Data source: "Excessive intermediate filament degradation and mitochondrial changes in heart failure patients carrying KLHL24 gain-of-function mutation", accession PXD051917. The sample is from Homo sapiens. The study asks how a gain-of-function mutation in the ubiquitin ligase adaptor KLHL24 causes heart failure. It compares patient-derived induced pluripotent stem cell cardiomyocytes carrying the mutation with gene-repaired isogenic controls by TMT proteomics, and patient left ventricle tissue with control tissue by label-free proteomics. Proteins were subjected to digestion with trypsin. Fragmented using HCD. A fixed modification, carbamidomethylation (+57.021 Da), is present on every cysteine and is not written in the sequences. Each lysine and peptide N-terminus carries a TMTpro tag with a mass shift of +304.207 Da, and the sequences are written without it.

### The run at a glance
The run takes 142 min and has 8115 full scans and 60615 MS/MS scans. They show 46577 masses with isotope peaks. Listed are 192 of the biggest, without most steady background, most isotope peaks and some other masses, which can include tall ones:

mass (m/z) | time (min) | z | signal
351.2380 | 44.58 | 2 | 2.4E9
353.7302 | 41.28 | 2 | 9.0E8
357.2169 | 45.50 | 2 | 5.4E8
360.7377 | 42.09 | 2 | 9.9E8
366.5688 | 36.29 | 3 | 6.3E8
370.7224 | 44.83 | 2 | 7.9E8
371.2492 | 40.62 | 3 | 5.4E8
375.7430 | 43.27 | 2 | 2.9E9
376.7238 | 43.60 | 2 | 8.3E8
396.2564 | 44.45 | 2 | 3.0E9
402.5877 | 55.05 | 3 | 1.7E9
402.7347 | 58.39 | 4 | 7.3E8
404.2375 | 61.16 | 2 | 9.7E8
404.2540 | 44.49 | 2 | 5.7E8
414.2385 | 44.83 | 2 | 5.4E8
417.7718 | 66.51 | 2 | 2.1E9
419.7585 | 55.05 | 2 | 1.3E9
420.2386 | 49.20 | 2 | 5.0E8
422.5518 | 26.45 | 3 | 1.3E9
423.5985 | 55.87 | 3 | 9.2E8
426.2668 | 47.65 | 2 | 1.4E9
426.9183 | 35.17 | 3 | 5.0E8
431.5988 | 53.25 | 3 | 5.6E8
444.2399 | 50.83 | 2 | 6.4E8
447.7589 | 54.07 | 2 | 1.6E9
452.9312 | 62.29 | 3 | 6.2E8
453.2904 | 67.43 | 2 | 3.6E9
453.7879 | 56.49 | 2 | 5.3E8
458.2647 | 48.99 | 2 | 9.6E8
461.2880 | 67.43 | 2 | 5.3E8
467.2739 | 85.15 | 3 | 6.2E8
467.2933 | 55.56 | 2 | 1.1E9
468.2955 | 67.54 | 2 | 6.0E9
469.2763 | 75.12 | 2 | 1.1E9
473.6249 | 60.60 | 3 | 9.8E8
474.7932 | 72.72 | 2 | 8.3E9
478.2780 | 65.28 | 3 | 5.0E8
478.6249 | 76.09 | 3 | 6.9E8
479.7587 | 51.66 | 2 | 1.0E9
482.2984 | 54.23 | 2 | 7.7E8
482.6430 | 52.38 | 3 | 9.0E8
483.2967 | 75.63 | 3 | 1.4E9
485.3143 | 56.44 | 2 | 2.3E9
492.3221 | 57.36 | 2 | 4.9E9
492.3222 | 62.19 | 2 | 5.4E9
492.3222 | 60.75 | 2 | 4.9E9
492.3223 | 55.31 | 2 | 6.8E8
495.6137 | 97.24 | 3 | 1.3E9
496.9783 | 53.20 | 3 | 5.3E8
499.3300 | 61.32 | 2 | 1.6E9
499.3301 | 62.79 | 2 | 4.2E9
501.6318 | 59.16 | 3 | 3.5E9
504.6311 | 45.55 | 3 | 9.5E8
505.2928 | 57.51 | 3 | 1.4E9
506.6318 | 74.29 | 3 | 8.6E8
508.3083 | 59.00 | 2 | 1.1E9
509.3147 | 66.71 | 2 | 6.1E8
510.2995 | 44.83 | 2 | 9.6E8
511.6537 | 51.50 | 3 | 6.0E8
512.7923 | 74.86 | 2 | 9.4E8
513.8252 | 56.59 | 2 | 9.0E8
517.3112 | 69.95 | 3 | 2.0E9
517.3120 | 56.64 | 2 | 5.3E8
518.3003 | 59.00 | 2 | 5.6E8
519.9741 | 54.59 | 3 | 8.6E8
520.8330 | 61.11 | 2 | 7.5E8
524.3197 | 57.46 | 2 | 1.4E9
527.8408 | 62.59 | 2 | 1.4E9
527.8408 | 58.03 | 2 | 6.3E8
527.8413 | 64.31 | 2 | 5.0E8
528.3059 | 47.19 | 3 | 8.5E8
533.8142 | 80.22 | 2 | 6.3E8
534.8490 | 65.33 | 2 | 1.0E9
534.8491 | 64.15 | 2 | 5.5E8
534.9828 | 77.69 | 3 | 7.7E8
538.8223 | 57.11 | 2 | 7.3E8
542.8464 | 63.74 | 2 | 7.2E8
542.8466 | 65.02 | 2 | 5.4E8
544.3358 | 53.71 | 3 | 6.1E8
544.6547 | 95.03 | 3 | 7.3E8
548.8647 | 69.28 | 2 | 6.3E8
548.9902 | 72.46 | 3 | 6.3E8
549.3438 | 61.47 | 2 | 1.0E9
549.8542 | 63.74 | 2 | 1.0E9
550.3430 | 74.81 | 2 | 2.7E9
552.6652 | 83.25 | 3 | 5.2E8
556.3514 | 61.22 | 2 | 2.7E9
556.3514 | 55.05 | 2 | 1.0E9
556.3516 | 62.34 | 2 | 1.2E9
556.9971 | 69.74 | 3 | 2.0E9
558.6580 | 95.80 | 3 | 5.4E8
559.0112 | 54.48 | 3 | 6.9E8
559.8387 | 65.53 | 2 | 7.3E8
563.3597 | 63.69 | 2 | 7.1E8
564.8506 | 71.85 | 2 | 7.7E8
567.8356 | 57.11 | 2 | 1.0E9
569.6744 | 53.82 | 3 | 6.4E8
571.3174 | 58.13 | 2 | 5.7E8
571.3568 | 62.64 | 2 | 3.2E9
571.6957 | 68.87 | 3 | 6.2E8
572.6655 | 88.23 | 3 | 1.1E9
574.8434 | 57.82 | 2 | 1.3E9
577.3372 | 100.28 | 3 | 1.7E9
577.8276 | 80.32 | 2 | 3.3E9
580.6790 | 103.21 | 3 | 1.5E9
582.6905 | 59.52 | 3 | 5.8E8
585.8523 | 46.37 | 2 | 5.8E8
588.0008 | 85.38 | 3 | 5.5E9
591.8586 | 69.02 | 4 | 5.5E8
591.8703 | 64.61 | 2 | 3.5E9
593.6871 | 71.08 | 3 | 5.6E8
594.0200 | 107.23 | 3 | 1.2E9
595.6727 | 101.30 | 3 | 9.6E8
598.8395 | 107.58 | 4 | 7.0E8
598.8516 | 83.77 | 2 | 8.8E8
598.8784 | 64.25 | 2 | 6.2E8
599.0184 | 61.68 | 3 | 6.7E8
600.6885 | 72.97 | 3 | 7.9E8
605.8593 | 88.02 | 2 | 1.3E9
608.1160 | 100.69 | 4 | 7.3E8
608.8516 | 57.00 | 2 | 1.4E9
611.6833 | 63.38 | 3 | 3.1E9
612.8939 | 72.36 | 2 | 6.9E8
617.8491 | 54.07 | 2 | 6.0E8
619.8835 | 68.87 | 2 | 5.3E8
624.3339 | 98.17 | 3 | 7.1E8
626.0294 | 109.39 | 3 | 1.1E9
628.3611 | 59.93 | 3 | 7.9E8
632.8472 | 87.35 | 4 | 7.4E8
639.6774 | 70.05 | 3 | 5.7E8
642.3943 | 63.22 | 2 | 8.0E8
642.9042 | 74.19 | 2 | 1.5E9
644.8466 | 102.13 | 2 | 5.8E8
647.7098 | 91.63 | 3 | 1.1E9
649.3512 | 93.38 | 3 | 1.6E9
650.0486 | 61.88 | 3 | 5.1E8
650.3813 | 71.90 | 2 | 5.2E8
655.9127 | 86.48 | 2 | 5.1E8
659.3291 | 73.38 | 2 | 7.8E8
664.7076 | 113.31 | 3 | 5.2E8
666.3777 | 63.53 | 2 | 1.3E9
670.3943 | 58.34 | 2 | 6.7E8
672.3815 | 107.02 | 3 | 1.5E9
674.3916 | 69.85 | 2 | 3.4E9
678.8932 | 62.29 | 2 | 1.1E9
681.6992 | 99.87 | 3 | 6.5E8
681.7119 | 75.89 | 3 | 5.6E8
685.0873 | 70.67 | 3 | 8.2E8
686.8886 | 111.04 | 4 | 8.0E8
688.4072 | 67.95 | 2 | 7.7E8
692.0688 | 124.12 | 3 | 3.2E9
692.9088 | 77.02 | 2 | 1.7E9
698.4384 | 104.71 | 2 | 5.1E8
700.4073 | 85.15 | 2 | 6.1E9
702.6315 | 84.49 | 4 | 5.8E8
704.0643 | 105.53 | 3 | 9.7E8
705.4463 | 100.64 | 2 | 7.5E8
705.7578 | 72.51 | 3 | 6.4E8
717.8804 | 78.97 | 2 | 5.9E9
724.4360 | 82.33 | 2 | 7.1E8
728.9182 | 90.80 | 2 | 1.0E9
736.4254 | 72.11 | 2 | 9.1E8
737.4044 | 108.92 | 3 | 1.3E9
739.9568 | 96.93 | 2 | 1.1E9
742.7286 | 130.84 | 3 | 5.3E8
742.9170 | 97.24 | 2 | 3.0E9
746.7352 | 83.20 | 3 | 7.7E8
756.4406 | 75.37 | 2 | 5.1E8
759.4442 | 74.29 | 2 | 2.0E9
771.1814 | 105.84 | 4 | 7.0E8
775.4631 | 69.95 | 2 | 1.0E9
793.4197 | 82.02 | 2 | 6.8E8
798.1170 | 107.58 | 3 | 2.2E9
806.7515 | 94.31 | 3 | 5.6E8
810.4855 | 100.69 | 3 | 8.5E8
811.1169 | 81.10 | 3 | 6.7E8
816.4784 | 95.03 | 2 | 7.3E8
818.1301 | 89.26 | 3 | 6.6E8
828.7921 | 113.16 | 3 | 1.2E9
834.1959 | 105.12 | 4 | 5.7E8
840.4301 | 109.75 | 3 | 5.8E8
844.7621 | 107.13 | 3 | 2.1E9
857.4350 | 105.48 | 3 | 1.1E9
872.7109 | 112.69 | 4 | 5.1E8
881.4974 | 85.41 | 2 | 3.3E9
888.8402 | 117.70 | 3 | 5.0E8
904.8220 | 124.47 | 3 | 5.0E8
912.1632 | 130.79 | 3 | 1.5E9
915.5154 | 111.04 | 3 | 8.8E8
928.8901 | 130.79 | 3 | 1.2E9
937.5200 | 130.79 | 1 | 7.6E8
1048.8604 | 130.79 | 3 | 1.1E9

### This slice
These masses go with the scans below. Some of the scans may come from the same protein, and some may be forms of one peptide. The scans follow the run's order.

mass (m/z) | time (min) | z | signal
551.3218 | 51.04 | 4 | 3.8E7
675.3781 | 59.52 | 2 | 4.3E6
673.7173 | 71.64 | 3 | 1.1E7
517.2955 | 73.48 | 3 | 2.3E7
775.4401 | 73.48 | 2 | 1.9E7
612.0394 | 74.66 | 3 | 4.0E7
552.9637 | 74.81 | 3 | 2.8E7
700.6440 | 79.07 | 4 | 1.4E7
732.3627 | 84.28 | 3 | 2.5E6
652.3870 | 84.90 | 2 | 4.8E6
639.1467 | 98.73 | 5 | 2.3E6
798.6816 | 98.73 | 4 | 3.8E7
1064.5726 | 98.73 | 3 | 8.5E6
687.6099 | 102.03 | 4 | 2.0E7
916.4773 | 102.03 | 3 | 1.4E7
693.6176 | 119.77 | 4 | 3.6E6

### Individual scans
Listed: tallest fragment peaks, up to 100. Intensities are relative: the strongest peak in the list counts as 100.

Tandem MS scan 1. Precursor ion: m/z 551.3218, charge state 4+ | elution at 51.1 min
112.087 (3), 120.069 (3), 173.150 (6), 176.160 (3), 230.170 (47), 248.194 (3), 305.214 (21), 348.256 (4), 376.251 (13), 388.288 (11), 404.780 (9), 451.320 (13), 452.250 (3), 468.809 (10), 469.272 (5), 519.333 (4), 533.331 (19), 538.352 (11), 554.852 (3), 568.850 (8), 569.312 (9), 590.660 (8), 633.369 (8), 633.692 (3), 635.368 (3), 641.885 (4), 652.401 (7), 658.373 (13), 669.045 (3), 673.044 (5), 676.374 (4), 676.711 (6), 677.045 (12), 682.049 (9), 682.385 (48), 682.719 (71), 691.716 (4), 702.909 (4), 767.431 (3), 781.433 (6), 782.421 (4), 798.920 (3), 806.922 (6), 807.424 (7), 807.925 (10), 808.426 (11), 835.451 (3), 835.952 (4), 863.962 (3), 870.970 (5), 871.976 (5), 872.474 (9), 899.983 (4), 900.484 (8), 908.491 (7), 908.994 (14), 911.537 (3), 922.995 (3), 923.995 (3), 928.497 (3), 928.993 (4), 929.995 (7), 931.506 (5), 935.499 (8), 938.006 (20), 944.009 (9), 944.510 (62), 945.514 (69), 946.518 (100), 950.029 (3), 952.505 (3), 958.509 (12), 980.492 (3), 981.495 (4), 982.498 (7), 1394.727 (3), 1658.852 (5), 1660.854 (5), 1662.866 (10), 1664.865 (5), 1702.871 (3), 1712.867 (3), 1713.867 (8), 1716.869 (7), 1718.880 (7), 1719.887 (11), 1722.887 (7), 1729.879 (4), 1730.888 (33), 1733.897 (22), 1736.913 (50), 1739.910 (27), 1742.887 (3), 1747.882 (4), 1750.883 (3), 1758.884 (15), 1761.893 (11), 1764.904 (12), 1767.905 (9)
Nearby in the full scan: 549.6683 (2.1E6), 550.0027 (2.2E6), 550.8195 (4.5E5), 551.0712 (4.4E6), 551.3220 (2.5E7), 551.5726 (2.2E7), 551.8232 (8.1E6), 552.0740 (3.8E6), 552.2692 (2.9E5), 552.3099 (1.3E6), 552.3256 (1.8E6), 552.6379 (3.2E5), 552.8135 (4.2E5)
Top hit: AKQEAERENSK
Estimated probability: 0.90
Alternatives: none
From: LIM domain only protein 7 (LMO7, Q8WWI1)
Fragment annotation: 112.087: imm. R-NH3, 305.214: whole tag, 348.256: a_1, 376.251: b_1, 404.780: b_2^2, 451.320: y_1, 468.809: b_3^2, 469.272: y_5^2, 533.331: b_4^2, 538.352: y_2, 568.850: b_5^2, 569.312: y_7^2, 633.369: b_6^2, 635.368: y_3-NH3, 702.909: b_7-NH3^2, 767.431: b_8-NH3^2, 781.433: y_4, 1394.727: y_9

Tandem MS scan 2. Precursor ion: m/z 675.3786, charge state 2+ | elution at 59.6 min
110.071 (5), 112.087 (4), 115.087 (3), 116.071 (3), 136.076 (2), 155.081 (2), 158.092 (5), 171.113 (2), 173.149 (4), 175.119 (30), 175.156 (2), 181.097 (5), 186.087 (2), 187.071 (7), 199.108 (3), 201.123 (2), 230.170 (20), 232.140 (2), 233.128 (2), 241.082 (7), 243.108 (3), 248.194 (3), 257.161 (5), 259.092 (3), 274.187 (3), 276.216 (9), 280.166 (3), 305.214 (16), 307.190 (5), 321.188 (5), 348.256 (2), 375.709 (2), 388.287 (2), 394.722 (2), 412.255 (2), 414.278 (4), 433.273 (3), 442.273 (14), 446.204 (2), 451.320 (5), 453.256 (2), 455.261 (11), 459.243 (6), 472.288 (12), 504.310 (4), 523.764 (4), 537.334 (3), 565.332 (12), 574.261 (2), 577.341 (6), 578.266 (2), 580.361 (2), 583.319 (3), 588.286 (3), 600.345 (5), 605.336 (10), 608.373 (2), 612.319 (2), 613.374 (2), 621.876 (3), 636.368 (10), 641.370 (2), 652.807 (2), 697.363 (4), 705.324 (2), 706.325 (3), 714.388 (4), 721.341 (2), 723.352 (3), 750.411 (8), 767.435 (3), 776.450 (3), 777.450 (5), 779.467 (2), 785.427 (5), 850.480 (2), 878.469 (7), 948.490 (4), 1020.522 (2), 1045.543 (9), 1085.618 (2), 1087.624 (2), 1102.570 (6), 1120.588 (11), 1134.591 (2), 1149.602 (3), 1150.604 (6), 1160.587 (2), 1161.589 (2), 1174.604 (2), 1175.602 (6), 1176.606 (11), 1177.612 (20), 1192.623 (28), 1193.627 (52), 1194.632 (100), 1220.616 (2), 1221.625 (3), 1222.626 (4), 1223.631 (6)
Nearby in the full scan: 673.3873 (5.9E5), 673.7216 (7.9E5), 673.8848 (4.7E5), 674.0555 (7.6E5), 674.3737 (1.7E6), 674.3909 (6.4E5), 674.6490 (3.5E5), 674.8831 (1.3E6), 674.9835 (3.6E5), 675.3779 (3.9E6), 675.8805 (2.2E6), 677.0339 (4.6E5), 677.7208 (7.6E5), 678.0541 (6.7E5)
Top hit: PYANQPTVR
Estimated probability: 0.99
Alternatives: none
From: DNA-directed RNA polymerase II subunit RPB3 (POLR2C, P19387)
Fragment annotation: 112.087: imm. R-NH3, 136.076: imm. Y, 158.092: y_1-NH3, 175.119: y_1, 257.161: y_2-NH3, 274.187: y_2, 305.214: whole tag, 455.261: y_4-NH3, 472.288: y_4, 537.334: a_2, 565.332: b_2, 583.319: y_5-NH3, 600.345: y_5, 608.373: a_3, 636.368: b_3, 697.363: y_6-NH3, 714.388: y_6, 750.411: b_4, 785.427: y_7, 850.480: a_5, 878.469: b_5, 948.490: y_8

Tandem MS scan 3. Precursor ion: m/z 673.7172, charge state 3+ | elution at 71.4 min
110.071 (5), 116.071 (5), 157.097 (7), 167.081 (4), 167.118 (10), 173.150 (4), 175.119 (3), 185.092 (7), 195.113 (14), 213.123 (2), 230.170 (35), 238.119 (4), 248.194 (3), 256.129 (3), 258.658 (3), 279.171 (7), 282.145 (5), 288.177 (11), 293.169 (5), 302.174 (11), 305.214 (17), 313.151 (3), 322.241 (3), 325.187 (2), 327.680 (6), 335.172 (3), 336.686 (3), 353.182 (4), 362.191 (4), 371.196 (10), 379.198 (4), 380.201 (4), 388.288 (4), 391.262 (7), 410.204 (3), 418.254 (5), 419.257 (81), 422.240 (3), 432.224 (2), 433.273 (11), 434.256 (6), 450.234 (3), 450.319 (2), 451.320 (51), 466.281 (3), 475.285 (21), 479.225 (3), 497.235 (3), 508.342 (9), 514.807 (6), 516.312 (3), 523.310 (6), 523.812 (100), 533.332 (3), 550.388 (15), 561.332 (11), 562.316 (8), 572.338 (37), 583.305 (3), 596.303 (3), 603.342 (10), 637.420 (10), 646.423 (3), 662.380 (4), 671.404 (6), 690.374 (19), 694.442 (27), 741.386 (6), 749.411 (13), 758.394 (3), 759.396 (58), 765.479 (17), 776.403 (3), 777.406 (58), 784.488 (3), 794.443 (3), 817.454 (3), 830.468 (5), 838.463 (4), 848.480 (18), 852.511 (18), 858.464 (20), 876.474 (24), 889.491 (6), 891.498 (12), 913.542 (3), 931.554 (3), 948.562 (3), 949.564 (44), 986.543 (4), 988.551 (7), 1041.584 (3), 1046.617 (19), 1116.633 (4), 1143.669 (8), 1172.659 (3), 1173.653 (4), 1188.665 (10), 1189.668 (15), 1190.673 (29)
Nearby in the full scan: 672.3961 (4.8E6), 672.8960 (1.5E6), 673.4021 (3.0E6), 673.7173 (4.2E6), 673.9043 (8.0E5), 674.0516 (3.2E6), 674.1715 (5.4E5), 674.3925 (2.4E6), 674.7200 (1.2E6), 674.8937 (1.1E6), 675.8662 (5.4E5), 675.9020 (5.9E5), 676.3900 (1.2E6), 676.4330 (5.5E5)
Top hit: NPSSSVPPPSAGSVK
Estimated probability: 0.99
Alternatives: none
From: LIM domain only protein 7 (LMO7, Q8WWI1)
Fragment annotation: 157.097: int. PS-CO, 167.081: int. PS-H2O, 167.118: int. PP-CO, 185.092: int. PS, 195.113: int. PP, 238.119: int. PSA-H2O, 256.129: int. PSA, 282.145: int. PPS, 305.214: whole tag, 313.151: int. PSAG, 353.182: int. PPSA, 379.198: int. PPPS, 391.262: a_1, 410.204: int. PPSAG, 419.257: b_1, 450.234: int. PPPSA, 451.320: y_1, 466.281: y_7-H2O^2, 475.285: y_7^2, 497.235: int. PPSAGS, 514.807: y_8-H2O^2, 516.312: b_2, 523.812: y_8^2, 550.388: y_2, 572.338: y_9^2, 603.342: b_3, 637.420: y_3, 662.380: a_4, 690.374: b_4, 694.442: y_4, 749.411: a_5, 759.396: b_5-H2O, 765.479: y_5, 777.406: b_5, 848.480: a_6, 852.511: y_6, 858.464: b_6-H2O, 876.474: b_6, 931.554: y_7-H2O, 949.564: y_7, 1046.617: y_8, 1143.669: y_9

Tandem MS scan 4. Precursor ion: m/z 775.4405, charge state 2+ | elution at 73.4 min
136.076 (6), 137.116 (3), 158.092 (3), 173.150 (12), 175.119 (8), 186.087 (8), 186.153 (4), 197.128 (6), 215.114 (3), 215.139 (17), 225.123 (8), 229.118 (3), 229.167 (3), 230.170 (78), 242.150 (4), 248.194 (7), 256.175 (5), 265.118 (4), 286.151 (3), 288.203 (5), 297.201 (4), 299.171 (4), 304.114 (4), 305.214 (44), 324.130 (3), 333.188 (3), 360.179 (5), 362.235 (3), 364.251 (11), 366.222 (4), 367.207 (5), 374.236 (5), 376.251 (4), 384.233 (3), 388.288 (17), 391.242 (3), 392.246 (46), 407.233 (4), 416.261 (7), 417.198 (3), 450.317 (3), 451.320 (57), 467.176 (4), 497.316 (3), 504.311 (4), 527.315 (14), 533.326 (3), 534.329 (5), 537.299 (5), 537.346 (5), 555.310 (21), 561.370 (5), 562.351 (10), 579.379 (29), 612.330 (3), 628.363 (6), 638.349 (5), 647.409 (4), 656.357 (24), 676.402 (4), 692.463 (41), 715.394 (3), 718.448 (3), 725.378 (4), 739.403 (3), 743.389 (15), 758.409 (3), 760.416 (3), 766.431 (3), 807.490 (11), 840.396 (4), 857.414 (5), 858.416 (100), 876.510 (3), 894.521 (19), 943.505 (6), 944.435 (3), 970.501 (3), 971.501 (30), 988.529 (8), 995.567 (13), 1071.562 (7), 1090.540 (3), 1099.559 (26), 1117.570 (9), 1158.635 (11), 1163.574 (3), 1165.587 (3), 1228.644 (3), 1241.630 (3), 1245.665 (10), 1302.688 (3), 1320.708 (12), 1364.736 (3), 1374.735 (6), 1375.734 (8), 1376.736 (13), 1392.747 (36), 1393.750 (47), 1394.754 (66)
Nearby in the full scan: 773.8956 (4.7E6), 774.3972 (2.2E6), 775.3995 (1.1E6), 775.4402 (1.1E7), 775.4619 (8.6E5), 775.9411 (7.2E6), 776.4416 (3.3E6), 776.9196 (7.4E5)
Top hit: SYTSDLQK
Estimated probability: 0.99
Alternatives: none
From: LIM domain only protein 7 (LMO7, Q8WWI1)
Fragment annotation: 136.076: imm. Y, 229.118: int. DL, 242.150: int. LQ, 265.118: int. YT, 304.114: int. TSD, 305.214: whole tag, 364.251: a_1, 392.246: b_1, 417.198: int. TSDL, 451.320: y_1, 467.176: int. YTSD, 527.315: a_2, 537.299: b_2-H2O, 555.310: b_2, 561.370: y_2-H2O, 562.351: y_2-NH3, 579.379: y_2, 628.363: a_3, 638.349: b_3-H2O, 656.357: b_3, 692.463: y_3, 715.394: a_4, 725.378: b_4-H2O, 743.389: b_4, 766.431: precursor-H2O^2, 807.490: y_4, 858.416: b_5, 876.510: y_5-H2O, 894.521: y_5, 943.505: a_6, 971.501: b_6, 995.567: y_6, 1071.562: a_7, 1099.559: b_7, 1158.635: y_7

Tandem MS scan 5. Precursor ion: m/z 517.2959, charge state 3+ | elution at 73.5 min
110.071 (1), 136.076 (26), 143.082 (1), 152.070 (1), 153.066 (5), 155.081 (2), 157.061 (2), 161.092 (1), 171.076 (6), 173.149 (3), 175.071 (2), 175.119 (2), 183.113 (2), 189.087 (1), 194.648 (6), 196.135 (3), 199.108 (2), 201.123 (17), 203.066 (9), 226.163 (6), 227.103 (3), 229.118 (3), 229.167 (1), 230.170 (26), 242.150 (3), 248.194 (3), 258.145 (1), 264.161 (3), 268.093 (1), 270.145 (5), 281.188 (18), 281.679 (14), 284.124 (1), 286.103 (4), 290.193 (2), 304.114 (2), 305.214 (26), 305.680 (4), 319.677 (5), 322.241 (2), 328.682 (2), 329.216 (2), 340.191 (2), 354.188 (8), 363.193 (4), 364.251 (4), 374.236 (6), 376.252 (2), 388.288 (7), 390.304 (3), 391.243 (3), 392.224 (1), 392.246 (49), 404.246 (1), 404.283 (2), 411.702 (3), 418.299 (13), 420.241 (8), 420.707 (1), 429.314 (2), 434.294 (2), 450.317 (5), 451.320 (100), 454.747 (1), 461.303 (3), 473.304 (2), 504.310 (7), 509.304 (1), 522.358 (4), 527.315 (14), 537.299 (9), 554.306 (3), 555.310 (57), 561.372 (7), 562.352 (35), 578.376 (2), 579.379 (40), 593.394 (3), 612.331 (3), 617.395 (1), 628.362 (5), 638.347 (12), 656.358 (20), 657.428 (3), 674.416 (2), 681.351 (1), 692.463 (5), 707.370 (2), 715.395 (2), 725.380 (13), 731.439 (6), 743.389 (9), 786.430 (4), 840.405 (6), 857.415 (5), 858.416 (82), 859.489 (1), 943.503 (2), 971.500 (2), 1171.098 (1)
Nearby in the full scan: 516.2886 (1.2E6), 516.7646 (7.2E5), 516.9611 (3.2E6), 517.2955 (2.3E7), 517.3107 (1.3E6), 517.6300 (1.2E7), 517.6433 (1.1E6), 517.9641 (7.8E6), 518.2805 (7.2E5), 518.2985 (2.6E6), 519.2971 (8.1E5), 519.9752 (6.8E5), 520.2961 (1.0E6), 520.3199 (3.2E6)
The same neutral mass as scan 4, in a different charge state and at about the same time. The peaks in common include scan 4's b_2, b_3, b_4, b_5, b_6, y_1, y_2 and y_3.
Top hit: SYTSDLQK
Estimated probability: 0.99
Alternatives: none
From: LIM domain only protein 7 (LMO7, Q8WWI1)
Fragment annotation: 136.076: imm. Y, 161.092: int. TS-CO, 171.076: int. TS-H2O, 175.071: int. SD-CO, 189.087: int. TS, 201.123: int. DL-CO, 203.066: int. SD, 226.163: y_1^2, 229.118: int. DL, 242.150: int. LQ, 281.679: y_2-NH3^2, 286.103: int. TSD-H2O, 290.193: y_2^2, 304.114: int. TSD, 305.214: whole tag, 364.251: a_1, 392.246: b_1, 404.246: y_4^2, 434.294: y_1-NH3, 451.320: y_1, 527.315: a_2, 537.299: b_2-H2O, 555.310: b_2, 561.372: y_2-H2O, 562.352: y_2-NH3, 579.379: y_2, 628.362: a_3, 638.347: b_3-H2O, 656.358: b_3, 692.463: y_3, 715.395: a_4, 725.380: b_4-H2O, 743.389: b_4, 840.405: b_5-H2O, 858.416: b_5, 943.503: a_6, 971.500: b_6

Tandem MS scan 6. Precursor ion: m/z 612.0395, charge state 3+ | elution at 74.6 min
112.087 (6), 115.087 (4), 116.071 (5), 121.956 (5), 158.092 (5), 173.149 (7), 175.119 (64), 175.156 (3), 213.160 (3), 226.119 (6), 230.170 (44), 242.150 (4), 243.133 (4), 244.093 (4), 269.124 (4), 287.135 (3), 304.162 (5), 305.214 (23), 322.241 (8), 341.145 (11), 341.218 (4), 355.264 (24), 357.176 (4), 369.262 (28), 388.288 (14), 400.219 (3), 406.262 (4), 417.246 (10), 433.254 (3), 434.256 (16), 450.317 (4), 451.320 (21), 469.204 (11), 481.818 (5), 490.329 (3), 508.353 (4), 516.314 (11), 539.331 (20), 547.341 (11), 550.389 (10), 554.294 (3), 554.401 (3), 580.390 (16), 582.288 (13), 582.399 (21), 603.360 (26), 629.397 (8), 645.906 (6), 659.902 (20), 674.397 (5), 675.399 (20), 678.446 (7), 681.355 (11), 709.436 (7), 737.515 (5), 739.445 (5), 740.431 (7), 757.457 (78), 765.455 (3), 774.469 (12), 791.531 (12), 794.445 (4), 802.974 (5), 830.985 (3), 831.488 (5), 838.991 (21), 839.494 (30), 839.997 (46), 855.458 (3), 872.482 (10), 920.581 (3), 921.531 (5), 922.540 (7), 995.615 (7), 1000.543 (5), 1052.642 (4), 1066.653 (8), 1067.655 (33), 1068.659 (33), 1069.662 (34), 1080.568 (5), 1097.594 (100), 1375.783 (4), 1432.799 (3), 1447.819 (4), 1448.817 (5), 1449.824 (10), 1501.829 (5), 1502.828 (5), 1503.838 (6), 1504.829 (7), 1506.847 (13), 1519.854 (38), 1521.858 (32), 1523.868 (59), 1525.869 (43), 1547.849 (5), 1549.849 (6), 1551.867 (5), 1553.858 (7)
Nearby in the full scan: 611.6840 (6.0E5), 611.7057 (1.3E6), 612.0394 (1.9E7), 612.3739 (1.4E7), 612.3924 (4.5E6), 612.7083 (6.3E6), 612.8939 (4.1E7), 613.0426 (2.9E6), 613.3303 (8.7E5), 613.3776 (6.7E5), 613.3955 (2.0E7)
Top hit: KPQDQLVIER
Estimated probability: 0.99
Alternatives: none
From: LIM domain only protein 7 (LMO7, Q8WWI1)
Fragment annotation: 112.087: imm. R-NH3, 158.092: y_1-NH3, 175.119: y_1, 287.135: y_2-NH3, 304.162: y_2, 305.214: whole tag, 341.145: int. PQD, 341.218: int. QLV, 357.176: int. DQL, 369.262: b_1^2, 400.219: y_3-NH3, 417.246: y_3, 469.204: int. PQDQ, 481.818: b_3^2, 516.314: y_4, 539.331: b_4^2, 582.288: int. PQDQL, 603.360: b_5^2, 629.397: y_5, 659.902: b_6^2, 681.355: int. PQDQLV, 709.436: b_7^2, 737.515: b_1, 739.445: y_6-H2O, 740.431: y_6-NH3, 757.457: y_6, 855.458: y_7-NH3, 872.482: y_7, 1000.543: y_8, 1080.568: y_9-NH3, 1097.594: y_9

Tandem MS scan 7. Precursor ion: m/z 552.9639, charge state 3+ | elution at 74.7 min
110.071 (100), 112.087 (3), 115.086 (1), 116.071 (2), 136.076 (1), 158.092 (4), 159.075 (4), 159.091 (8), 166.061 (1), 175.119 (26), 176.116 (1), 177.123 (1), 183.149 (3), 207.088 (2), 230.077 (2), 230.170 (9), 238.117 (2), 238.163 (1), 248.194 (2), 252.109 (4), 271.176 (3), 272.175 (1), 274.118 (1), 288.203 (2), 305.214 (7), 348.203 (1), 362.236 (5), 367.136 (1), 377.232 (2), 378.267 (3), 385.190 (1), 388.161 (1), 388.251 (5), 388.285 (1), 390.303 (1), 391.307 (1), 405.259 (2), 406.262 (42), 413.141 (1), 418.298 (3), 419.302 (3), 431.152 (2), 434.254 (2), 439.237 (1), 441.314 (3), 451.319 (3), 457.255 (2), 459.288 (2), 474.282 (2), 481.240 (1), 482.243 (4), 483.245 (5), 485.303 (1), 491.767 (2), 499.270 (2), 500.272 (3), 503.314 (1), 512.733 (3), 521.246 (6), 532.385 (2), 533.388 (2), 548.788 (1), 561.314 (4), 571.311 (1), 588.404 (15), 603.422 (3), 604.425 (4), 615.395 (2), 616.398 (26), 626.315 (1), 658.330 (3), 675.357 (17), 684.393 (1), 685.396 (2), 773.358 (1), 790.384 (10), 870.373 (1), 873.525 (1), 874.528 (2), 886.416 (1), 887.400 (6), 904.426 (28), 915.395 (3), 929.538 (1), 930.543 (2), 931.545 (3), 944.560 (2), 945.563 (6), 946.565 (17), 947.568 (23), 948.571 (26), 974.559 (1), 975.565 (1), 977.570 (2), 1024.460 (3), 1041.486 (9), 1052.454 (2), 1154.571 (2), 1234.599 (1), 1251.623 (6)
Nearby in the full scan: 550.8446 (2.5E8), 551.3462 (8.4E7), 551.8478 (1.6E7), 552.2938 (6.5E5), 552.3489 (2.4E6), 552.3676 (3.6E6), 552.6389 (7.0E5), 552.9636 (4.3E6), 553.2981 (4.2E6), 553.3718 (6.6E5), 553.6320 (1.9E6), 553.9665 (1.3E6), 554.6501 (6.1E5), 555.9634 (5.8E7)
Top hit: TPLHNDNSWIR
Estimated probability: 0.99
Alternatives: none
From: LIM domain only protein 7 (LMO7, Q8WWI1)
Fragment annotation: 110.071: imm. H, 112.087: imm. R-NH3, 158.092: y_1-NH3, 159.091: imm. W, 175.119: y_1, 230.077: int. ND, 252.109: int. HN, 271.176: y_2-NH3, 274.118: int. SW, 288.203: y_2, 305.214: whole tag, 348.203: int. PLH, 367.136: int. HND, 377.232: b_4^2, 378.267: a_1, 388.161: int. NSW, 406.262: b_1, 431.152: int. NDNS, 434.254: b_5^2, 457.255: y_3-NH3, 474.282: y_3, 485.303: b_2-H2O, 491.767: b_6^2, 503.314: b_2, 512.733: y_8-NH3^2, 521.246: y_8^2, 548.788: b_7^2, 561.314: y_4, 588.404: a_3, 616.398: b_3, 626.315: y_10^2, 658.330: y_5-NH3, 675.357: y_5, 773.358: y_6-NH3, 790.384: y_6, 886.416: y_7-H2O, 887.400: y_7-NH3, 904.426: y_7, 1024.460: y_8-NH3, 1041.486: y_8, 1154.571: y_9, 1234.599: y_10-NH3, 1251.623: y_10

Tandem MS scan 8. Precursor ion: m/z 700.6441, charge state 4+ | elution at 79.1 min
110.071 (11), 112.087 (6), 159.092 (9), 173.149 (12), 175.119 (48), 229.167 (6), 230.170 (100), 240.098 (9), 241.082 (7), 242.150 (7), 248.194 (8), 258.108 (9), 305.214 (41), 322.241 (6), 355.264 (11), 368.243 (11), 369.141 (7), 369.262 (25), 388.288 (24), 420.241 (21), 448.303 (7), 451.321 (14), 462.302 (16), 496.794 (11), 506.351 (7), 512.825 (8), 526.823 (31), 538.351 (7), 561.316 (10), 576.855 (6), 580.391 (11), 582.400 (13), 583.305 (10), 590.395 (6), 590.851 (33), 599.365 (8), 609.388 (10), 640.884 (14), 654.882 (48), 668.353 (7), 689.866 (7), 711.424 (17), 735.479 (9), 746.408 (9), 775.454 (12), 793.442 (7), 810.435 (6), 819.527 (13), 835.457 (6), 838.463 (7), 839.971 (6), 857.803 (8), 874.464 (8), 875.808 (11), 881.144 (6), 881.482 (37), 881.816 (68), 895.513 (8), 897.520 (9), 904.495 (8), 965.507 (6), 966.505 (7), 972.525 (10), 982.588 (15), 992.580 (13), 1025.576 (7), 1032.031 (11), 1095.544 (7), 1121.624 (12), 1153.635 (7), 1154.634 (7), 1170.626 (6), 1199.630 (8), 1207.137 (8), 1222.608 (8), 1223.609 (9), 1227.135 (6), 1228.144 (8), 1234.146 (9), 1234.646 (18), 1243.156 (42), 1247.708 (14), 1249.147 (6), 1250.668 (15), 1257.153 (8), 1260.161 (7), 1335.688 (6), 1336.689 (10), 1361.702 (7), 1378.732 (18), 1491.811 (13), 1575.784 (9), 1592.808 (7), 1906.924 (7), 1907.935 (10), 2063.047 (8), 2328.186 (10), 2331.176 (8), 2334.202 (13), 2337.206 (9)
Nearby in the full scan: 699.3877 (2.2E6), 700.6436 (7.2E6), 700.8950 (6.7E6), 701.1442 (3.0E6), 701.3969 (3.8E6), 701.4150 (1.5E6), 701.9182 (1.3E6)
Top hit: KWEQQLQEEQEQKR
Estimated probability: 0.99
Alternatives: none
From: LIM domain only protein 7 (LMO7, Q8WWI1)
Fragment annotation: 112.087: imm. R-NH3, 159.092: imm. W, 175.119: y_1, 305.214: whole tag, 368.243: y_3^2, 369.262: b_1^2, 462.302: b_2^2, 496.794: y_5^2, 526.823: b_3^2, 561.316: y_6^2, 590.395: y_2-NH3, 590.851: b_4^2, 654.882: b_5^2, 689.866: y_8^2, 711.424: b_6^2, 735.479: y_3, 746.408: y_9^2, 775.454: b_7^2, 810.435: y_10^2, 839.971: b_8^2, 874.464: y_11^2, 904.495: b_9^2, 992.580: y_5, 1032.031: y_13^2, 1121.624: y_6, 1250.668: y_7, 1361.702: y_8-NH3, 1378.732: y_8, 1491.811: y_9, 2063.047: y_13
Likely co-fragmented peptide: DYPLASK, charge 2, m/z 701.42; its peaks: 451.321: y_1, 538.351: y_2, 583.305: b_2, 609.388: y_3, 793.442: b_4, 819.527: y_5, 982.588: y_6

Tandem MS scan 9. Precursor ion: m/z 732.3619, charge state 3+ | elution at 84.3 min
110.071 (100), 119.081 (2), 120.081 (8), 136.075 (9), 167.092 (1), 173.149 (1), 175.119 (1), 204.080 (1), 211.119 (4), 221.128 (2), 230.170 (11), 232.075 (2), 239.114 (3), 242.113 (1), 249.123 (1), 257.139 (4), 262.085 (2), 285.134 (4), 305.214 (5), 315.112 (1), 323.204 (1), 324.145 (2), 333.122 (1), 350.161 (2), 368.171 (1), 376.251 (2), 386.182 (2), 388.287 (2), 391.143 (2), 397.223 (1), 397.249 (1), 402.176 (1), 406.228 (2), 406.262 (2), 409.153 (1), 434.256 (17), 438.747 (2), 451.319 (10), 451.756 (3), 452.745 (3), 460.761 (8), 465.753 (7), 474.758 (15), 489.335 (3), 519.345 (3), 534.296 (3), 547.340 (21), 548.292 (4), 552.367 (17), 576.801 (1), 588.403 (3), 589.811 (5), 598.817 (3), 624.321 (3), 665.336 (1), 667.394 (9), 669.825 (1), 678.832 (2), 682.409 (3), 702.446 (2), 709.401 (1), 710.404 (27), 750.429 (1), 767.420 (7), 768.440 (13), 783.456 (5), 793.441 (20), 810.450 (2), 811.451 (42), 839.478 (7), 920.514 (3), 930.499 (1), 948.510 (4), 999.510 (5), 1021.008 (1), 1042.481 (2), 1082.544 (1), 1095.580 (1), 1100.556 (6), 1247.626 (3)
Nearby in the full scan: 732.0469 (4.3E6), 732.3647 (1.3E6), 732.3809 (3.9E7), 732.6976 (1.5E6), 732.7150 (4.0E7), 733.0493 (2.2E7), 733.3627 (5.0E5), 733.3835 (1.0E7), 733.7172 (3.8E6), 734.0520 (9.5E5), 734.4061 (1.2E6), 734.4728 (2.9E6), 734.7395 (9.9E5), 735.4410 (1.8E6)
Top hit: ALVNCQYSSATFSTGER
Estimated probability: 0.90
Alternatives: none
From: Exosome complex component RRP41 (EXOSC4, Q9NPD3)
Fragment annotation: 120.081: imm. F, 136.075: imm. Y, 175.119: y_1, 305.214: whole tag, 376.251: b_1, 489.335: b_2, 588.403: b_3, 702.446: b_4, 1042.481: y_10
Likely co-fragmented peptide: EIYTHFTCATDTK, charge 3, m/z 732.38; its peaks: 451.319: y_1, 547.340: b_2, 552.367: y_2, 667.394: y_3, 710.404: b_3, 768.440: y_4, 811.451: b_4, 839.478: y_5, 948.510: b_5, 999.510: y_6, 1095.580: b_6, 1100.556: y_7, 1247.626: y_8

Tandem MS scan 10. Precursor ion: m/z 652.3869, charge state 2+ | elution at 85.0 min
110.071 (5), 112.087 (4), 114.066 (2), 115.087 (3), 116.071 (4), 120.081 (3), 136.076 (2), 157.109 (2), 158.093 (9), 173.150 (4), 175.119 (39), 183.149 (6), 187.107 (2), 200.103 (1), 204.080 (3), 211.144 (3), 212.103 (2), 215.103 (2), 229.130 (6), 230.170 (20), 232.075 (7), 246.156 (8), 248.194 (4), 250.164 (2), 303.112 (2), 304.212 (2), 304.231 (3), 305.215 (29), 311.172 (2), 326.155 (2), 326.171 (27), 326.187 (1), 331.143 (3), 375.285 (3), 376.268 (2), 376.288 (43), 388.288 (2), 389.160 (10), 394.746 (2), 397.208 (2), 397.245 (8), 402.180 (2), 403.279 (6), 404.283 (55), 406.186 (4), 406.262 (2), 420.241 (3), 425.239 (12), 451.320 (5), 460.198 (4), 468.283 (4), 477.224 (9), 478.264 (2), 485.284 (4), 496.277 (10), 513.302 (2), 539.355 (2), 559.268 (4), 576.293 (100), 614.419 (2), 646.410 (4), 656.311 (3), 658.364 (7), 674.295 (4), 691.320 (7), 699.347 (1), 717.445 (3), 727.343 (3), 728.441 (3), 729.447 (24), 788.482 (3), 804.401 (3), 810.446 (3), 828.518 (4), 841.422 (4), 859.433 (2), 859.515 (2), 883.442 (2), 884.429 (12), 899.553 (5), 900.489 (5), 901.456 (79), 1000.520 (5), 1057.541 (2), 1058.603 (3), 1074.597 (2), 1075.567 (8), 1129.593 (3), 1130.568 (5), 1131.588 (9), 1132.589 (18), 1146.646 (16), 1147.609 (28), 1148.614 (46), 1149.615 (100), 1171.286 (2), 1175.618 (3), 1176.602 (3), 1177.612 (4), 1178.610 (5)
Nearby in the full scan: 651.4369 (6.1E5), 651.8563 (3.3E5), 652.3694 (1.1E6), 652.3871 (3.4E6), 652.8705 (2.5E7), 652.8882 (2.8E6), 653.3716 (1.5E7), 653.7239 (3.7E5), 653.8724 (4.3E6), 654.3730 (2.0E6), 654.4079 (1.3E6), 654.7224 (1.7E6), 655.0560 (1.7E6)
Top hit: VLEAAAQAAR
Estimated probability: 0.99
Alternatives: none
From: Exosome complex component RRP41 (EXOSC4, Q9NPD3)
Fragment annotation: 112.087: imm. R-NH3, 157.109: y_1-H2O, 158.093: y_1-NH3, 175.119: y_1, 229.130: y_2-NH3, 246.156: y_2, 305.215: whole tag, 376.288: a_1, 404.283: b_1, 646.410: b_3, 658.364: y_7, 717.445: b_4, 788.482: b_5, 859.515: b_6, 900.489: y_9
Likely co-fragmented peptide: VPLDVACAR, charge 2, m/z 652.87; its peaks: 406.186: y_3, 477.224: y_4, 576.293: y_5, 614.419: b_3, 691.320: y_6, 729.447: b_4, 804.401: y_7, 828.518: b_5, 899.553: b_6, 901.456: y_8

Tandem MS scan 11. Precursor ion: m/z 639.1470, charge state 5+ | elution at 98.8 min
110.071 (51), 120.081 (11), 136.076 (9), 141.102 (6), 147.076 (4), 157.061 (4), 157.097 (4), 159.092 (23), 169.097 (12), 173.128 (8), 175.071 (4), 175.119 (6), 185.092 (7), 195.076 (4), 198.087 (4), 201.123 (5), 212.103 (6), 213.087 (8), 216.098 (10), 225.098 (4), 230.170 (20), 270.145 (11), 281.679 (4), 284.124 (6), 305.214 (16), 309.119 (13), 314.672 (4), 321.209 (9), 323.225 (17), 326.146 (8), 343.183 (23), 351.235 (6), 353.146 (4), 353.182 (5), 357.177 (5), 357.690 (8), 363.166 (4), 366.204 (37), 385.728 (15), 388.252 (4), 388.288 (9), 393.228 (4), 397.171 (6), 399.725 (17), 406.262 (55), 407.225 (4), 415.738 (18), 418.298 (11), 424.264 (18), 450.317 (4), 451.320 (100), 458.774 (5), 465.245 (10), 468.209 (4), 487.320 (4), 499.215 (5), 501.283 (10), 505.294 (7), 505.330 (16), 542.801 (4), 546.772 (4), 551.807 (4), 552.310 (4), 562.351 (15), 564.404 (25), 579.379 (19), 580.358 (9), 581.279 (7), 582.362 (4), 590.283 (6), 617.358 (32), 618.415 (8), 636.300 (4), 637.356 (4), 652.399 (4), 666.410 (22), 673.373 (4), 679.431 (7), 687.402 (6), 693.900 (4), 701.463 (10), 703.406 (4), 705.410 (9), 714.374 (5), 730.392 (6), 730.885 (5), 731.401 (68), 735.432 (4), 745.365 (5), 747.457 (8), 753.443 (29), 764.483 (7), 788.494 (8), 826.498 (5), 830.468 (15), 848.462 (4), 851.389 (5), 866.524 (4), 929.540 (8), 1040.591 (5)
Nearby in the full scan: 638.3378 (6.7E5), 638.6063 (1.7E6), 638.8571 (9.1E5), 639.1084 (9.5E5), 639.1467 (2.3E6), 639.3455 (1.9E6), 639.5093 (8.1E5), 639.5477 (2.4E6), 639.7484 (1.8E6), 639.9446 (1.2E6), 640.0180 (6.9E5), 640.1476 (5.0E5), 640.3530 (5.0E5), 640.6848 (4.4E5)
Top hit: TPNNVVSTPAPSPDASQLASSLSSQK
Estimated probability: 0.90
Alternatives: none
From: LIM domain only protein 7 (LMO7, Q8WWI1)
Fragment annotation: 270.145: int. TPA, 281.679: y_2-NH3^2, 284.124: int. PDA, 305.214: whole tag, 326.146: int. PNN, 353.182: int. PAPS, 357.177: int. STPA, 397.171: int. PSPD, 406.262: b_1, 451.320: y_1, 468.209: int. PSPDA, 499.215: int. PDASQ, 562.351: y_2-NH3, 579.379: y_2, 617.358: b_3, 666.410: y_3, 703.406: a_4, 714.374: b_4-NH3, 731.401: b_4, 735.432: y_4-H2O, 753.443: y_4, 830.468: b_5, 866.524: y_5, 929.540: b_6, 1040.591: y_7

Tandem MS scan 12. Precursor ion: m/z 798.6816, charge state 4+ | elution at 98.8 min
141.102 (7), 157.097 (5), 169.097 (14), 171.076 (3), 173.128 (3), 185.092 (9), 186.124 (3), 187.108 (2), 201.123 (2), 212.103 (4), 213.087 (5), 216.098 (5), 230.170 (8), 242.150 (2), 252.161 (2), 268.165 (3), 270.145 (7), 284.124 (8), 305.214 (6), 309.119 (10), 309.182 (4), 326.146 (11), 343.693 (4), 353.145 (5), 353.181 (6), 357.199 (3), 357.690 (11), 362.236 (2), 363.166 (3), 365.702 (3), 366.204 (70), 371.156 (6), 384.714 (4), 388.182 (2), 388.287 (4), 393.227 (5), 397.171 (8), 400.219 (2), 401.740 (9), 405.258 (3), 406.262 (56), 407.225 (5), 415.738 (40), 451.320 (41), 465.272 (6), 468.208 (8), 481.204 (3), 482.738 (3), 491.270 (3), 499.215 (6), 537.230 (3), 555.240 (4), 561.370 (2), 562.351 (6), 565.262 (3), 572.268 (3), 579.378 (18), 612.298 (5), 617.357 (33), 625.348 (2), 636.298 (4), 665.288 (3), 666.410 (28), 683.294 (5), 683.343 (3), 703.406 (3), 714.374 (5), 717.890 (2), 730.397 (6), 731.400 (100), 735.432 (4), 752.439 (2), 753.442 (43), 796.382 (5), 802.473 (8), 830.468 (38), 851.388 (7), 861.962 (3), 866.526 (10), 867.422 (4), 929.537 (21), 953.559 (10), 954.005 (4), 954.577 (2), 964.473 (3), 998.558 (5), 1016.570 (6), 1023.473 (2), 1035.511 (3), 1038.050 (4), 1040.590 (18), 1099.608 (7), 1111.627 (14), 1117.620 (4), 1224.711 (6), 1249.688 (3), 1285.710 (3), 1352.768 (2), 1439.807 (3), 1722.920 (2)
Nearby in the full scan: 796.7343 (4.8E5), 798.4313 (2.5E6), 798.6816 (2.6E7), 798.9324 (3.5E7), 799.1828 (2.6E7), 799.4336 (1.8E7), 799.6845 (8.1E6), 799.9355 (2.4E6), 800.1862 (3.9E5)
The same neutral mass as scan 11, in a different charge state and at about the same time. The peaks in common include scan 11's b_5, b_6, y_1, y_2, y_3, y_4, y_5 and y_7.
Top hit: TPNNVVSTPAPSPDASQLASSLSSQK
Estimated probability: 0.99
Alternatives: none
From: LIM domain only protein 7 (LMO7, Q8WWI1)
Fragment annotation: 141.102: int. PA-CO, 157.097: int. PS-CO, 169.097: int. PA, 173.128: int. SL-CO, 185.092: int. PS, 187.108: int. VS, 201.123: int. SL, 212.103: int. PN, 213.087: int. PD, 216.098: int. SQ, 242.150: int. QL, 270.145: int. TPA, 284.124: int. PDA, 305.214: whole tag, 326.146: int. PNN, 353.181: int. PAPS, 371.156: int. SPDA, 397.171: int. PSPD, 400.219: int. NVVS, 406.262: b_1, 451.320: y_1, 468.208: int. PSPDA, 499.215: int. PDASQ, 555.240: int. PSPDAS, 561.370: y_2-H2O, 562.351: y_2-NH3, 565.262: int. PAPSPD, 579.378: y_2, 612.298: int. PDASQL, 617.357: b_3, 666.410: y_3, 703.406: a_4, 714.374: b_4-NH3, 731.400: b_4, 735.432: y_4-H2O, 753.442: y_4, 802.473: a_5, 830.468: b_5, 861.962: y_14^2, 866.526: y_5, 929.537: b_6, 953.559: y_6, 954.005: y_16^2, 998.558: b_7-H2O, 1016.570: b_7, 1038.050: y_18^2, 1040.590: y_7, 1099.608: b_8-H2O, 1111.627: y_8, 1117.620: b_8, 1224.711: y_9, 1285.710: b_10, 1352.768: y_10, 1439.807: y_11, 1722.920: y_14

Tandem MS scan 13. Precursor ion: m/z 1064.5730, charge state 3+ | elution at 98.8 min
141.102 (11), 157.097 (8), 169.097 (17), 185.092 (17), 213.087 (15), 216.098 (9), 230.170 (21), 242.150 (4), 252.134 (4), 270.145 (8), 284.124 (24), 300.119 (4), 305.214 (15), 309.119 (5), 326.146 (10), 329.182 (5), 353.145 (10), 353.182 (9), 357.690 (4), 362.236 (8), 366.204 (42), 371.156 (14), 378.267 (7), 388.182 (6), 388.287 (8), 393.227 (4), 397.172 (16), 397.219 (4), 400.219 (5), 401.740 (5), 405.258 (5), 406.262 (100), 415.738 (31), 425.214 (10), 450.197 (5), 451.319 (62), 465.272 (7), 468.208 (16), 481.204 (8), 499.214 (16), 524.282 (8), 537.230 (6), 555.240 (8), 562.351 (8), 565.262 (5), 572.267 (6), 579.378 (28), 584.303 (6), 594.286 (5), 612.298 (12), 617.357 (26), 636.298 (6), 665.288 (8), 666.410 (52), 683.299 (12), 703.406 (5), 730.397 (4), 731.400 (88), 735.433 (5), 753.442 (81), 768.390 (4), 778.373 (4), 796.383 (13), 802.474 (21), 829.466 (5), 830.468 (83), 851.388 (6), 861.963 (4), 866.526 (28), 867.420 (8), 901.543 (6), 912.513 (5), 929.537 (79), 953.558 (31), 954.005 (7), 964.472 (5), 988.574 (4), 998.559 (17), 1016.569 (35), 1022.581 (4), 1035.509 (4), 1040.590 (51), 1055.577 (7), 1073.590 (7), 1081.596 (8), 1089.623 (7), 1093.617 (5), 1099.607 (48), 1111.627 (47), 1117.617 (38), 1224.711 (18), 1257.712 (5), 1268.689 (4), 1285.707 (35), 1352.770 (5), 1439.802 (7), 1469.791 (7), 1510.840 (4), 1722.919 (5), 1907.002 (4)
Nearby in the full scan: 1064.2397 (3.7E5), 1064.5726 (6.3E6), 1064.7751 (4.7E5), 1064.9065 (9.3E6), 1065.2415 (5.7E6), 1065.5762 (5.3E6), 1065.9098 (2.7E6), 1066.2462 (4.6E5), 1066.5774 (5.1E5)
Same neutral mass as scan 12, in a different charge state and at about the same time. Shared peaks include that scan's y_7, y_8, y_9, y_10, y_11, y_14, y_14^2 and y_16^2.
Top hit: TPNNVVSTPAPSPDASQLASSLSSQK
Estimated probability: 0.99
Alternatives: none
From: LIM domain only protein 7 (LMO7, Q8WWI1)
Fragment annotation: 141.102: int. PA-CO, 157.097: int. PS-CO, 169.097: int. PA, 185.092: int. PS, 213.087: int. PD, 216.098: int. SQ, 242.150: int. QL, 252.134: int. TPA-H2O, 270.145: int. TPA, 284.124: int. PDA, 300.119: int. SPD, 305.214: whole tag, 326.146: int. PNN, 329.182: int. SQL, 353.182: int. PAPS, 371.156: int. SPDA, 378.267: a_1, 397.172: int. PSPD, 400.219: int. NVVS, 406.262: b_1, 425.214: int. PNNV, 451.319: y_1, 468.208: int. PSPDA, 499.214: int. PDASQ, 524.282: int. PNNVV, 555.240: int. PSPDAS, 562.351: y_2-NH3, 565.262: int. PAPSPD, 579.378: y_2, 612.298: int. PDASQL, 617.357: b_3, 666.410: y_3, 703.406: a_4, 731.400: b_4, 735.433: y_4-H2O, 753.442: y_4, 802.474: a_5, 830.468: b_5, 861.963: y_14^2, 866.526: y_5, 901.543: a_6, 912.513: b_6-NH3, 929.537: b_6, 953.558: y_6, 954.005: y_16^2, 988.574: a_7, 998.559: b_7-H2O, 1016.569: b_7, 1022.581: y_7-H2O, 1040.590: y_7, 1089.623: a_8, 1093.617: y_8-H2O, 1099.607: b_8-H2O, 1111.627: y_8, 1117.617: b_8, 1224.711: y_9, 1257.712: a_10, 1268.689: b_10-NH3, 1285.707: b_10, 1352.770: y_10, 1439.802: y_11, 1469.791: b_12, 1510.840: y_12, 1722.919: y_14, 1907.002: y_16

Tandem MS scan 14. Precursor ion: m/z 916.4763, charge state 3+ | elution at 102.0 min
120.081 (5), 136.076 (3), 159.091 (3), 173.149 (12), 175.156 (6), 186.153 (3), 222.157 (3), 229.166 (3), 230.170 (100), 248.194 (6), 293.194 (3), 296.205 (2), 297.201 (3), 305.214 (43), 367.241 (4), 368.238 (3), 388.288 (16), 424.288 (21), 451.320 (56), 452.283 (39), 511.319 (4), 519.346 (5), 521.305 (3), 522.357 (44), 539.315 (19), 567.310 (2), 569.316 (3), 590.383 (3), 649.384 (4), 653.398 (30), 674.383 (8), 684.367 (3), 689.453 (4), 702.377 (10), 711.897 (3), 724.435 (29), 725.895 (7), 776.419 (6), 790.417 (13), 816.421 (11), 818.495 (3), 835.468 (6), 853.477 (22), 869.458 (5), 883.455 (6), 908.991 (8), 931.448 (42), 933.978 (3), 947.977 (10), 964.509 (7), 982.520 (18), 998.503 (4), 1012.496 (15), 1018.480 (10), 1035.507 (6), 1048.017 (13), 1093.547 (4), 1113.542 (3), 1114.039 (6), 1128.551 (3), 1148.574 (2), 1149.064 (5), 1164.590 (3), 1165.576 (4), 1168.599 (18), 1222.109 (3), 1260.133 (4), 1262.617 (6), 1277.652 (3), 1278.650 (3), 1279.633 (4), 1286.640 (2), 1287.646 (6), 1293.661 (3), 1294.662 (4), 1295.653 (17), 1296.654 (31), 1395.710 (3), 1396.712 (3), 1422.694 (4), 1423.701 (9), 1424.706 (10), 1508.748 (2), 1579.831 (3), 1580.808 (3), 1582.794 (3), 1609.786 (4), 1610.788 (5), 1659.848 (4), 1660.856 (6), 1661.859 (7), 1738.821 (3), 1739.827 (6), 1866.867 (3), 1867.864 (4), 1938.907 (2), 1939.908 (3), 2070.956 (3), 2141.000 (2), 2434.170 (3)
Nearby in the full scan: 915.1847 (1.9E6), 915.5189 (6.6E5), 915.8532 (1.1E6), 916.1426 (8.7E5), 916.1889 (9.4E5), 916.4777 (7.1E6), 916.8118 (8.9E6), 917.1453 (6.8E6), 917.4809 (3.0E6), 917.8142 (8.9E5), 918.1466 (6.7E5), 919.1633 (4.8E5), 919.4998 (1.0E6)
Top hit: FSYNDSKEWEEAMAK
Estimated probability: 0.99
Alternatives: none
From: LIM domain only protein 7 (LMO7, Q8WWI1)
Fragment annotation: 120.081: imm. F, 136.076: imm. Y, 159.091: imm. W, 305.214: whole tag, 424.288: a_1, 451.320: y_1, 452.283: b_1, 511.319: a_2, 521.305: b_2-H2O, 522.357: y_2, 539.315: b_2, 649.384: int. SKE, 653.398: y_3, 674.383: a_3, 684.367: b_3-H2O, 702.377: b_3, 724.435: y_4, 725.895: b_7^2, 790.417: b_8^2, 816.421: b_4, 835.468: y_5-H2O, 853.477: y_5, 883.455: b_9^2, 908.991: y_10^2, 931.448: b_5, 947.977: b_10^2, 964.509: y_6-H2O, 982.520: y_6, 1012.496: b_11^2, 1018.480: b_6, 1048.017: b_12^2, 1113.542: b_13^2, 1114.039: b_13^2 isotope, 1148.574: y_14^2, 1149.064: b_14^2, 1168.599: y_7, 1279.633: y_8-H2O, 1579.831: b_8

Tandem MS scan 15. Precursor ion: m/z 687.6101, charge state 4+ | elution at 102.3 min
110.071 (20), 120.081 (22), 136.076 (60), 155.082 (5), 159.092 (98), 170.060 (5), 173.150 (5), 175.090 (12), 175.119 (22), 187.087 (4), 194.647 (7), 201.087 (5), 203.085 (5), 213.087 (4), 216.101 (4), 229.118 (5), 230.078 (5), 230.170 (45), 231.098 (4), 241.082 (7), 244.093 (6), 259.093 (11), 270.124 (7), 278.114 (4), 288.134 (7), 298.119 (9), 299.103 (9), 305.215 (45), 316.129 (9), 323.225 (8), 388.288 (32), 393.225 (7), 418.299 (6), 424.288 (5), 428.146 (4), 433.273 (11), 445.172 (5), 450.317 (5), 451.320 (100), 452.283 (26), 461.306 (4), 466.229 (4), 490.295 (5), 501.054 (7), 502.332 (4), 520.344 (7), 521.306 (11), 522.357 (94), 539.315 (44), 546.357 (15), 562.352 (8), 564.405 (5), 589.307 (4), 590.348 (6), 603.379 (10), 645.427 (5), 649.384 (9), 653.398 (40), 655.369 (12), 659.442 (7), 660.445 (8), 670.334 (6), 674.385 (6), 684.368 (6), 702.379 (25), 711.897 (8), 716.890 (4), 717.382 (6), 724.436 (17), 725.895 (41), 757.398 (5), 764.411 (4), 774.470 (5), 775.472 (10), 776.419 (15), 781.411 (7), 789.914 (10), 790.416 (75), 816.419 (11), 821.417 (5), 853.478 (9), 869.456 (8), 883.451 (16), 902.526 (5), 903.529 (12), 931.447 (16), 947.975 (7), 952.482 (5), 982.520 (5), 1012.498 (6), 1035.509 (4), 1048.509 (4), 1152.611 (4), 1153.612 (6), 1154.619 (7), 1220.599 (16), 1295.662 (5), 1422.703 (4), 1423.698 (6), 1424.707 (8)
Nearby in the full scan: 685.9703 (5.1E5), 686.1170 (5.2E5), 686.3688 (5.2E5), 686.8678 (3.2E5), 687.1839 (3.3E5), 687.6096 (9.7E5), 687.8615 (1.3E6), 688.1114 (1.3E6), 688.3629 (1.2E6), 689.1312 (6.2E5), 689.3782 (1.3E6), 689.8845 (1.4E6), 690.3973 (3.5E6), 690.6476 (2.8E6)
Same neutral mass as scan 14, at another charge and at about the same time. Recurring here: that scan's b_10^2, b_11^2, y_1, y_2, y_3, y_4, y_5 and y_6.
Top hit: FSYNDSKEWEEAMAK
Estimated probability: 0.99
Alternatives: none
From: LIM domain only protein 7 (LMO7, Q8WWI1)
Fragment annotation: 120.081: imm. F, 136.076: imm. Y, 159.092: imm. W, 175.090: int. AM-CO, 201.087: int. EA, 203.085: int. AM, 230.078: int. ND, 231.098: int. EE-CO, 241.082: int. EE-H2O, 259.093: int. EE, 278.114: int. YN, 288.134: int. EW-CO, 298.119: int. EW-H2O, 305.215: whole tag, 316.129: int. EW, 424.288: a_1, 445.172: int. EWE, 451.320: y_1, 452.283: b_1, 502.332: int. SK-H2O, 520.344: int. SK, 521.306: b_2-H2O, 522.357: y_2, 539.315: b_2, 562.352: int. KE, 649.384: int. SKE, 653.398: y_3, 674.385: a_3, 684.368: b_3-H2O, 702.379: b_3, 716.890: b_7-H2O^2, 717.382: b_7-NH3^2, 724.436: y_4, 725.895: b_7^2, 764.411: int. DSKE, 781.411: b_8-H2O^2, 790.416: b_8^2, 816.419: b_4, 853.478: y_5, 883.451: b_9^2, 931.447: b_5, 947.975: b_10^2, 982.520: y_6, 1012.498: b_11^2

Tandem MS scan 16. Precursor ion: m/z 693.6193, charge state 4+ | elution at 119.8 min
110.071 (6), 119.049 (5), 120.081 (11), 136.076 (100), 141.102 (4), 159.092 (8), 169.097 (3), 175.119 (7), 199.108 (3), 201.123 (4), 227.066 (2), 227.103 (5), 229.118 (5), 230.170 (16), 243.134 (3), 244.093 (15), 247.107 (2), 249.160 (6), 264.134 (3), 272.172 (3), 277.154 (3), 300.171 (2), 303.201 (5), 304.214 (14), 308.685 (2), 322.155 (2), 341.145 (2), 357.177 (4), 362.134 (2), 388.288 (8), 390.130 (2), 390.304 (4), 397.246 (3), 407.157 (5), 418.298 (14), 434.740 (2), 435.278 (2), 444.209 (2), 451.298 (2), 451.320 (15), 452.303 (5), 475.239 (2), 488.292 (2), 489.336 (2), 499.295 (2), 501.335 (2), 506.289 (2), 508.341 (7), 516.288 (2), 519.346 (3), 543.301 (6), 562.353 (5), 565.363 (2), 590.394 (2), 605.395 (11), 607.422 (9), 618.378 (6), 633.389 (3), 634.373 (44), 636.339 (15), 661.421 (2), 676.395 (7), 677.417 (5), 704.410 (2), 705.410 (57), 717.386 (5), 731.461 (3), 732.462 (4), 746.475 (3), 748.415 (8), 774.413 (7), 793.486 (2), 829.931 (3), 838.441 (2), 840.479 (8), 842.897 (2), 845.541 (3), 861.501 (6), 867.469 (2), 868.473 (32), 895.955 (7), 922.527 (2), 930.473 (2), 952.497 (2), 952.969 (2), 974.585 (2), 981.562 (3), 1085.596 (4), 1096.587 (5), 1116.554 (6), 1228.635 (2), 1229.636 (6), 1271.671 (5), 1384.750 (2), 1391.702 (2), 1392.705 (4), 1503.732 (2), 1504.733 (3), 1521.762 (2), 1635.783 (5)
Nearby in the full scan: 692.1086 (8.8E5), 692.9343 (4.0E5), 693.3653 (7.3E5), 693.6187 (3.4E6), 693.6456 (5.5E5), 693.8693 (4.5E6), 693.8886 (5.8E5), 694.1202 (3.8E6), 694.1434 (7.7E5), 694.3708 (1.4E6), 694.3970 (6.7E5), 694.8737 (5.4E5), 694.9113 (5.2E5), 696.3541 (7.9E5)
Top hit: ITDAYLDQYLWYEADKR
Estimated probability: 0.99
Alternatives: none
From: Pre-mRNA-processing-splicing factor 8 (PRPF8, Q6P2Q9)
Fragment annotation: 136.076: imm. Y, 159.092: imm. W, 175.119: y_1, 201.123: int. LD-CO, 229.118: int. LD, 244.093: int. DQ, 249.160: int. YL-CO, 277.154: int. YL, 300.171: int. LW, 304.214: y_2^2, 357.177: int. LDQ, 390.304: a_1, 397.246: y_4^2, 407.157: int. DQY, 418.298: b_1, 501.335: b_2-H2O, 519.346: b_2, 543.301: y_6^2, 590.394: y_2-NH3, 607.422: y_2, 634.373: b_3, 636.339: y_7^2, 677.417: a_4, 705.410: b_4, 748.415: int. EADK, 774.413: y_9^2, 793.486: y_4, 829.931: y_10-NH3^2, 838.441: y_10^2, 840.479: a_5, 868.473: b_5, 895.955: y_11^2, 922.527: y_5, 952.497: y_12^2, 981.562: b_6, 1085.596: y_6, 1096.587: b_7, 1271.671: y_7, 1384.750: y_8

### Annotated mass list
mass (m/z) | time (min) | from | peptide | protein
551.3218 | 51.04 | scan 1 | AKQEAERENSK | LMO7
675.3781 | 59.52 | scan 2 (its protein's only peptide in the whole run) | PYANQPTVR | POLR2C (rests on one peptide)
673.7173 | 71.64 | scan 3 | NPSSSVPPPSAGSVK | LMO7
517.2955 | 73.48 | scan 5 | SYTSDLQK | LMO7
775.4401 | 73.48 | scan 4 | SYTSDLQK | LMO7
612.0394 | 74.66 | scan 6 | KPQDQLVIER | LMO7
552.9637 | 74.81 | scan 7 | TPLHNDNSWIR | LMO7
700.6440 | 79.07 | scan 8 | KWEQQLQEEQEQKR | LMO7
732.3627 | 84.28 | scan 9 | ALVNCQYSSATFSTGER | EXOSC4
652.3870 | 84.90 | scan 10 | VLEAAAQAAR | EXOSC4
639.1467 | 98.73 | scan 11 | TPNNVVSTPAPSPDASQLASSLSSQK | LMO7
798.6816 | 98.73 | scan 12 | TPNNVVSTPAPSPDASQLASSLSSQK | LMO7
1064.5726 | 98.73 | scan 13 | TPNNVVSTPAPSPDASQLASSLSSQK | LMO7
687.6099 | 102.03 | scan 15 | FSYNDSKEWEEAMAK | LMO7
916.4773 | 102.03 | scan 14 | FSYNDSKEWEEAMAK | LMO7
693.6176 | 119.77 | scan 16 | ITDAYLDQYLWYEADKR | PRPF8

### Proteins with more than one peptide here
- Scans 1, 3, 4, 5, 6, 7, 8, 11, 12, 13, 14 and 15: 8 peptides of LIM domain only protein 7 (LMO7, Q8WWI1). These scans cover residues 751-758, 949-974, 1096-1110, 1263-1273, 1337-1346, 1349-1362, 1478-1488 and 1561-1575 of its 1683 residues.
- Scans 9 and 10: 2 peptides of Exosome complex component RRP41 (EXOSC4, Q9NPD3). These scans cover residues 70-86 and 213-222 of its 245 residues.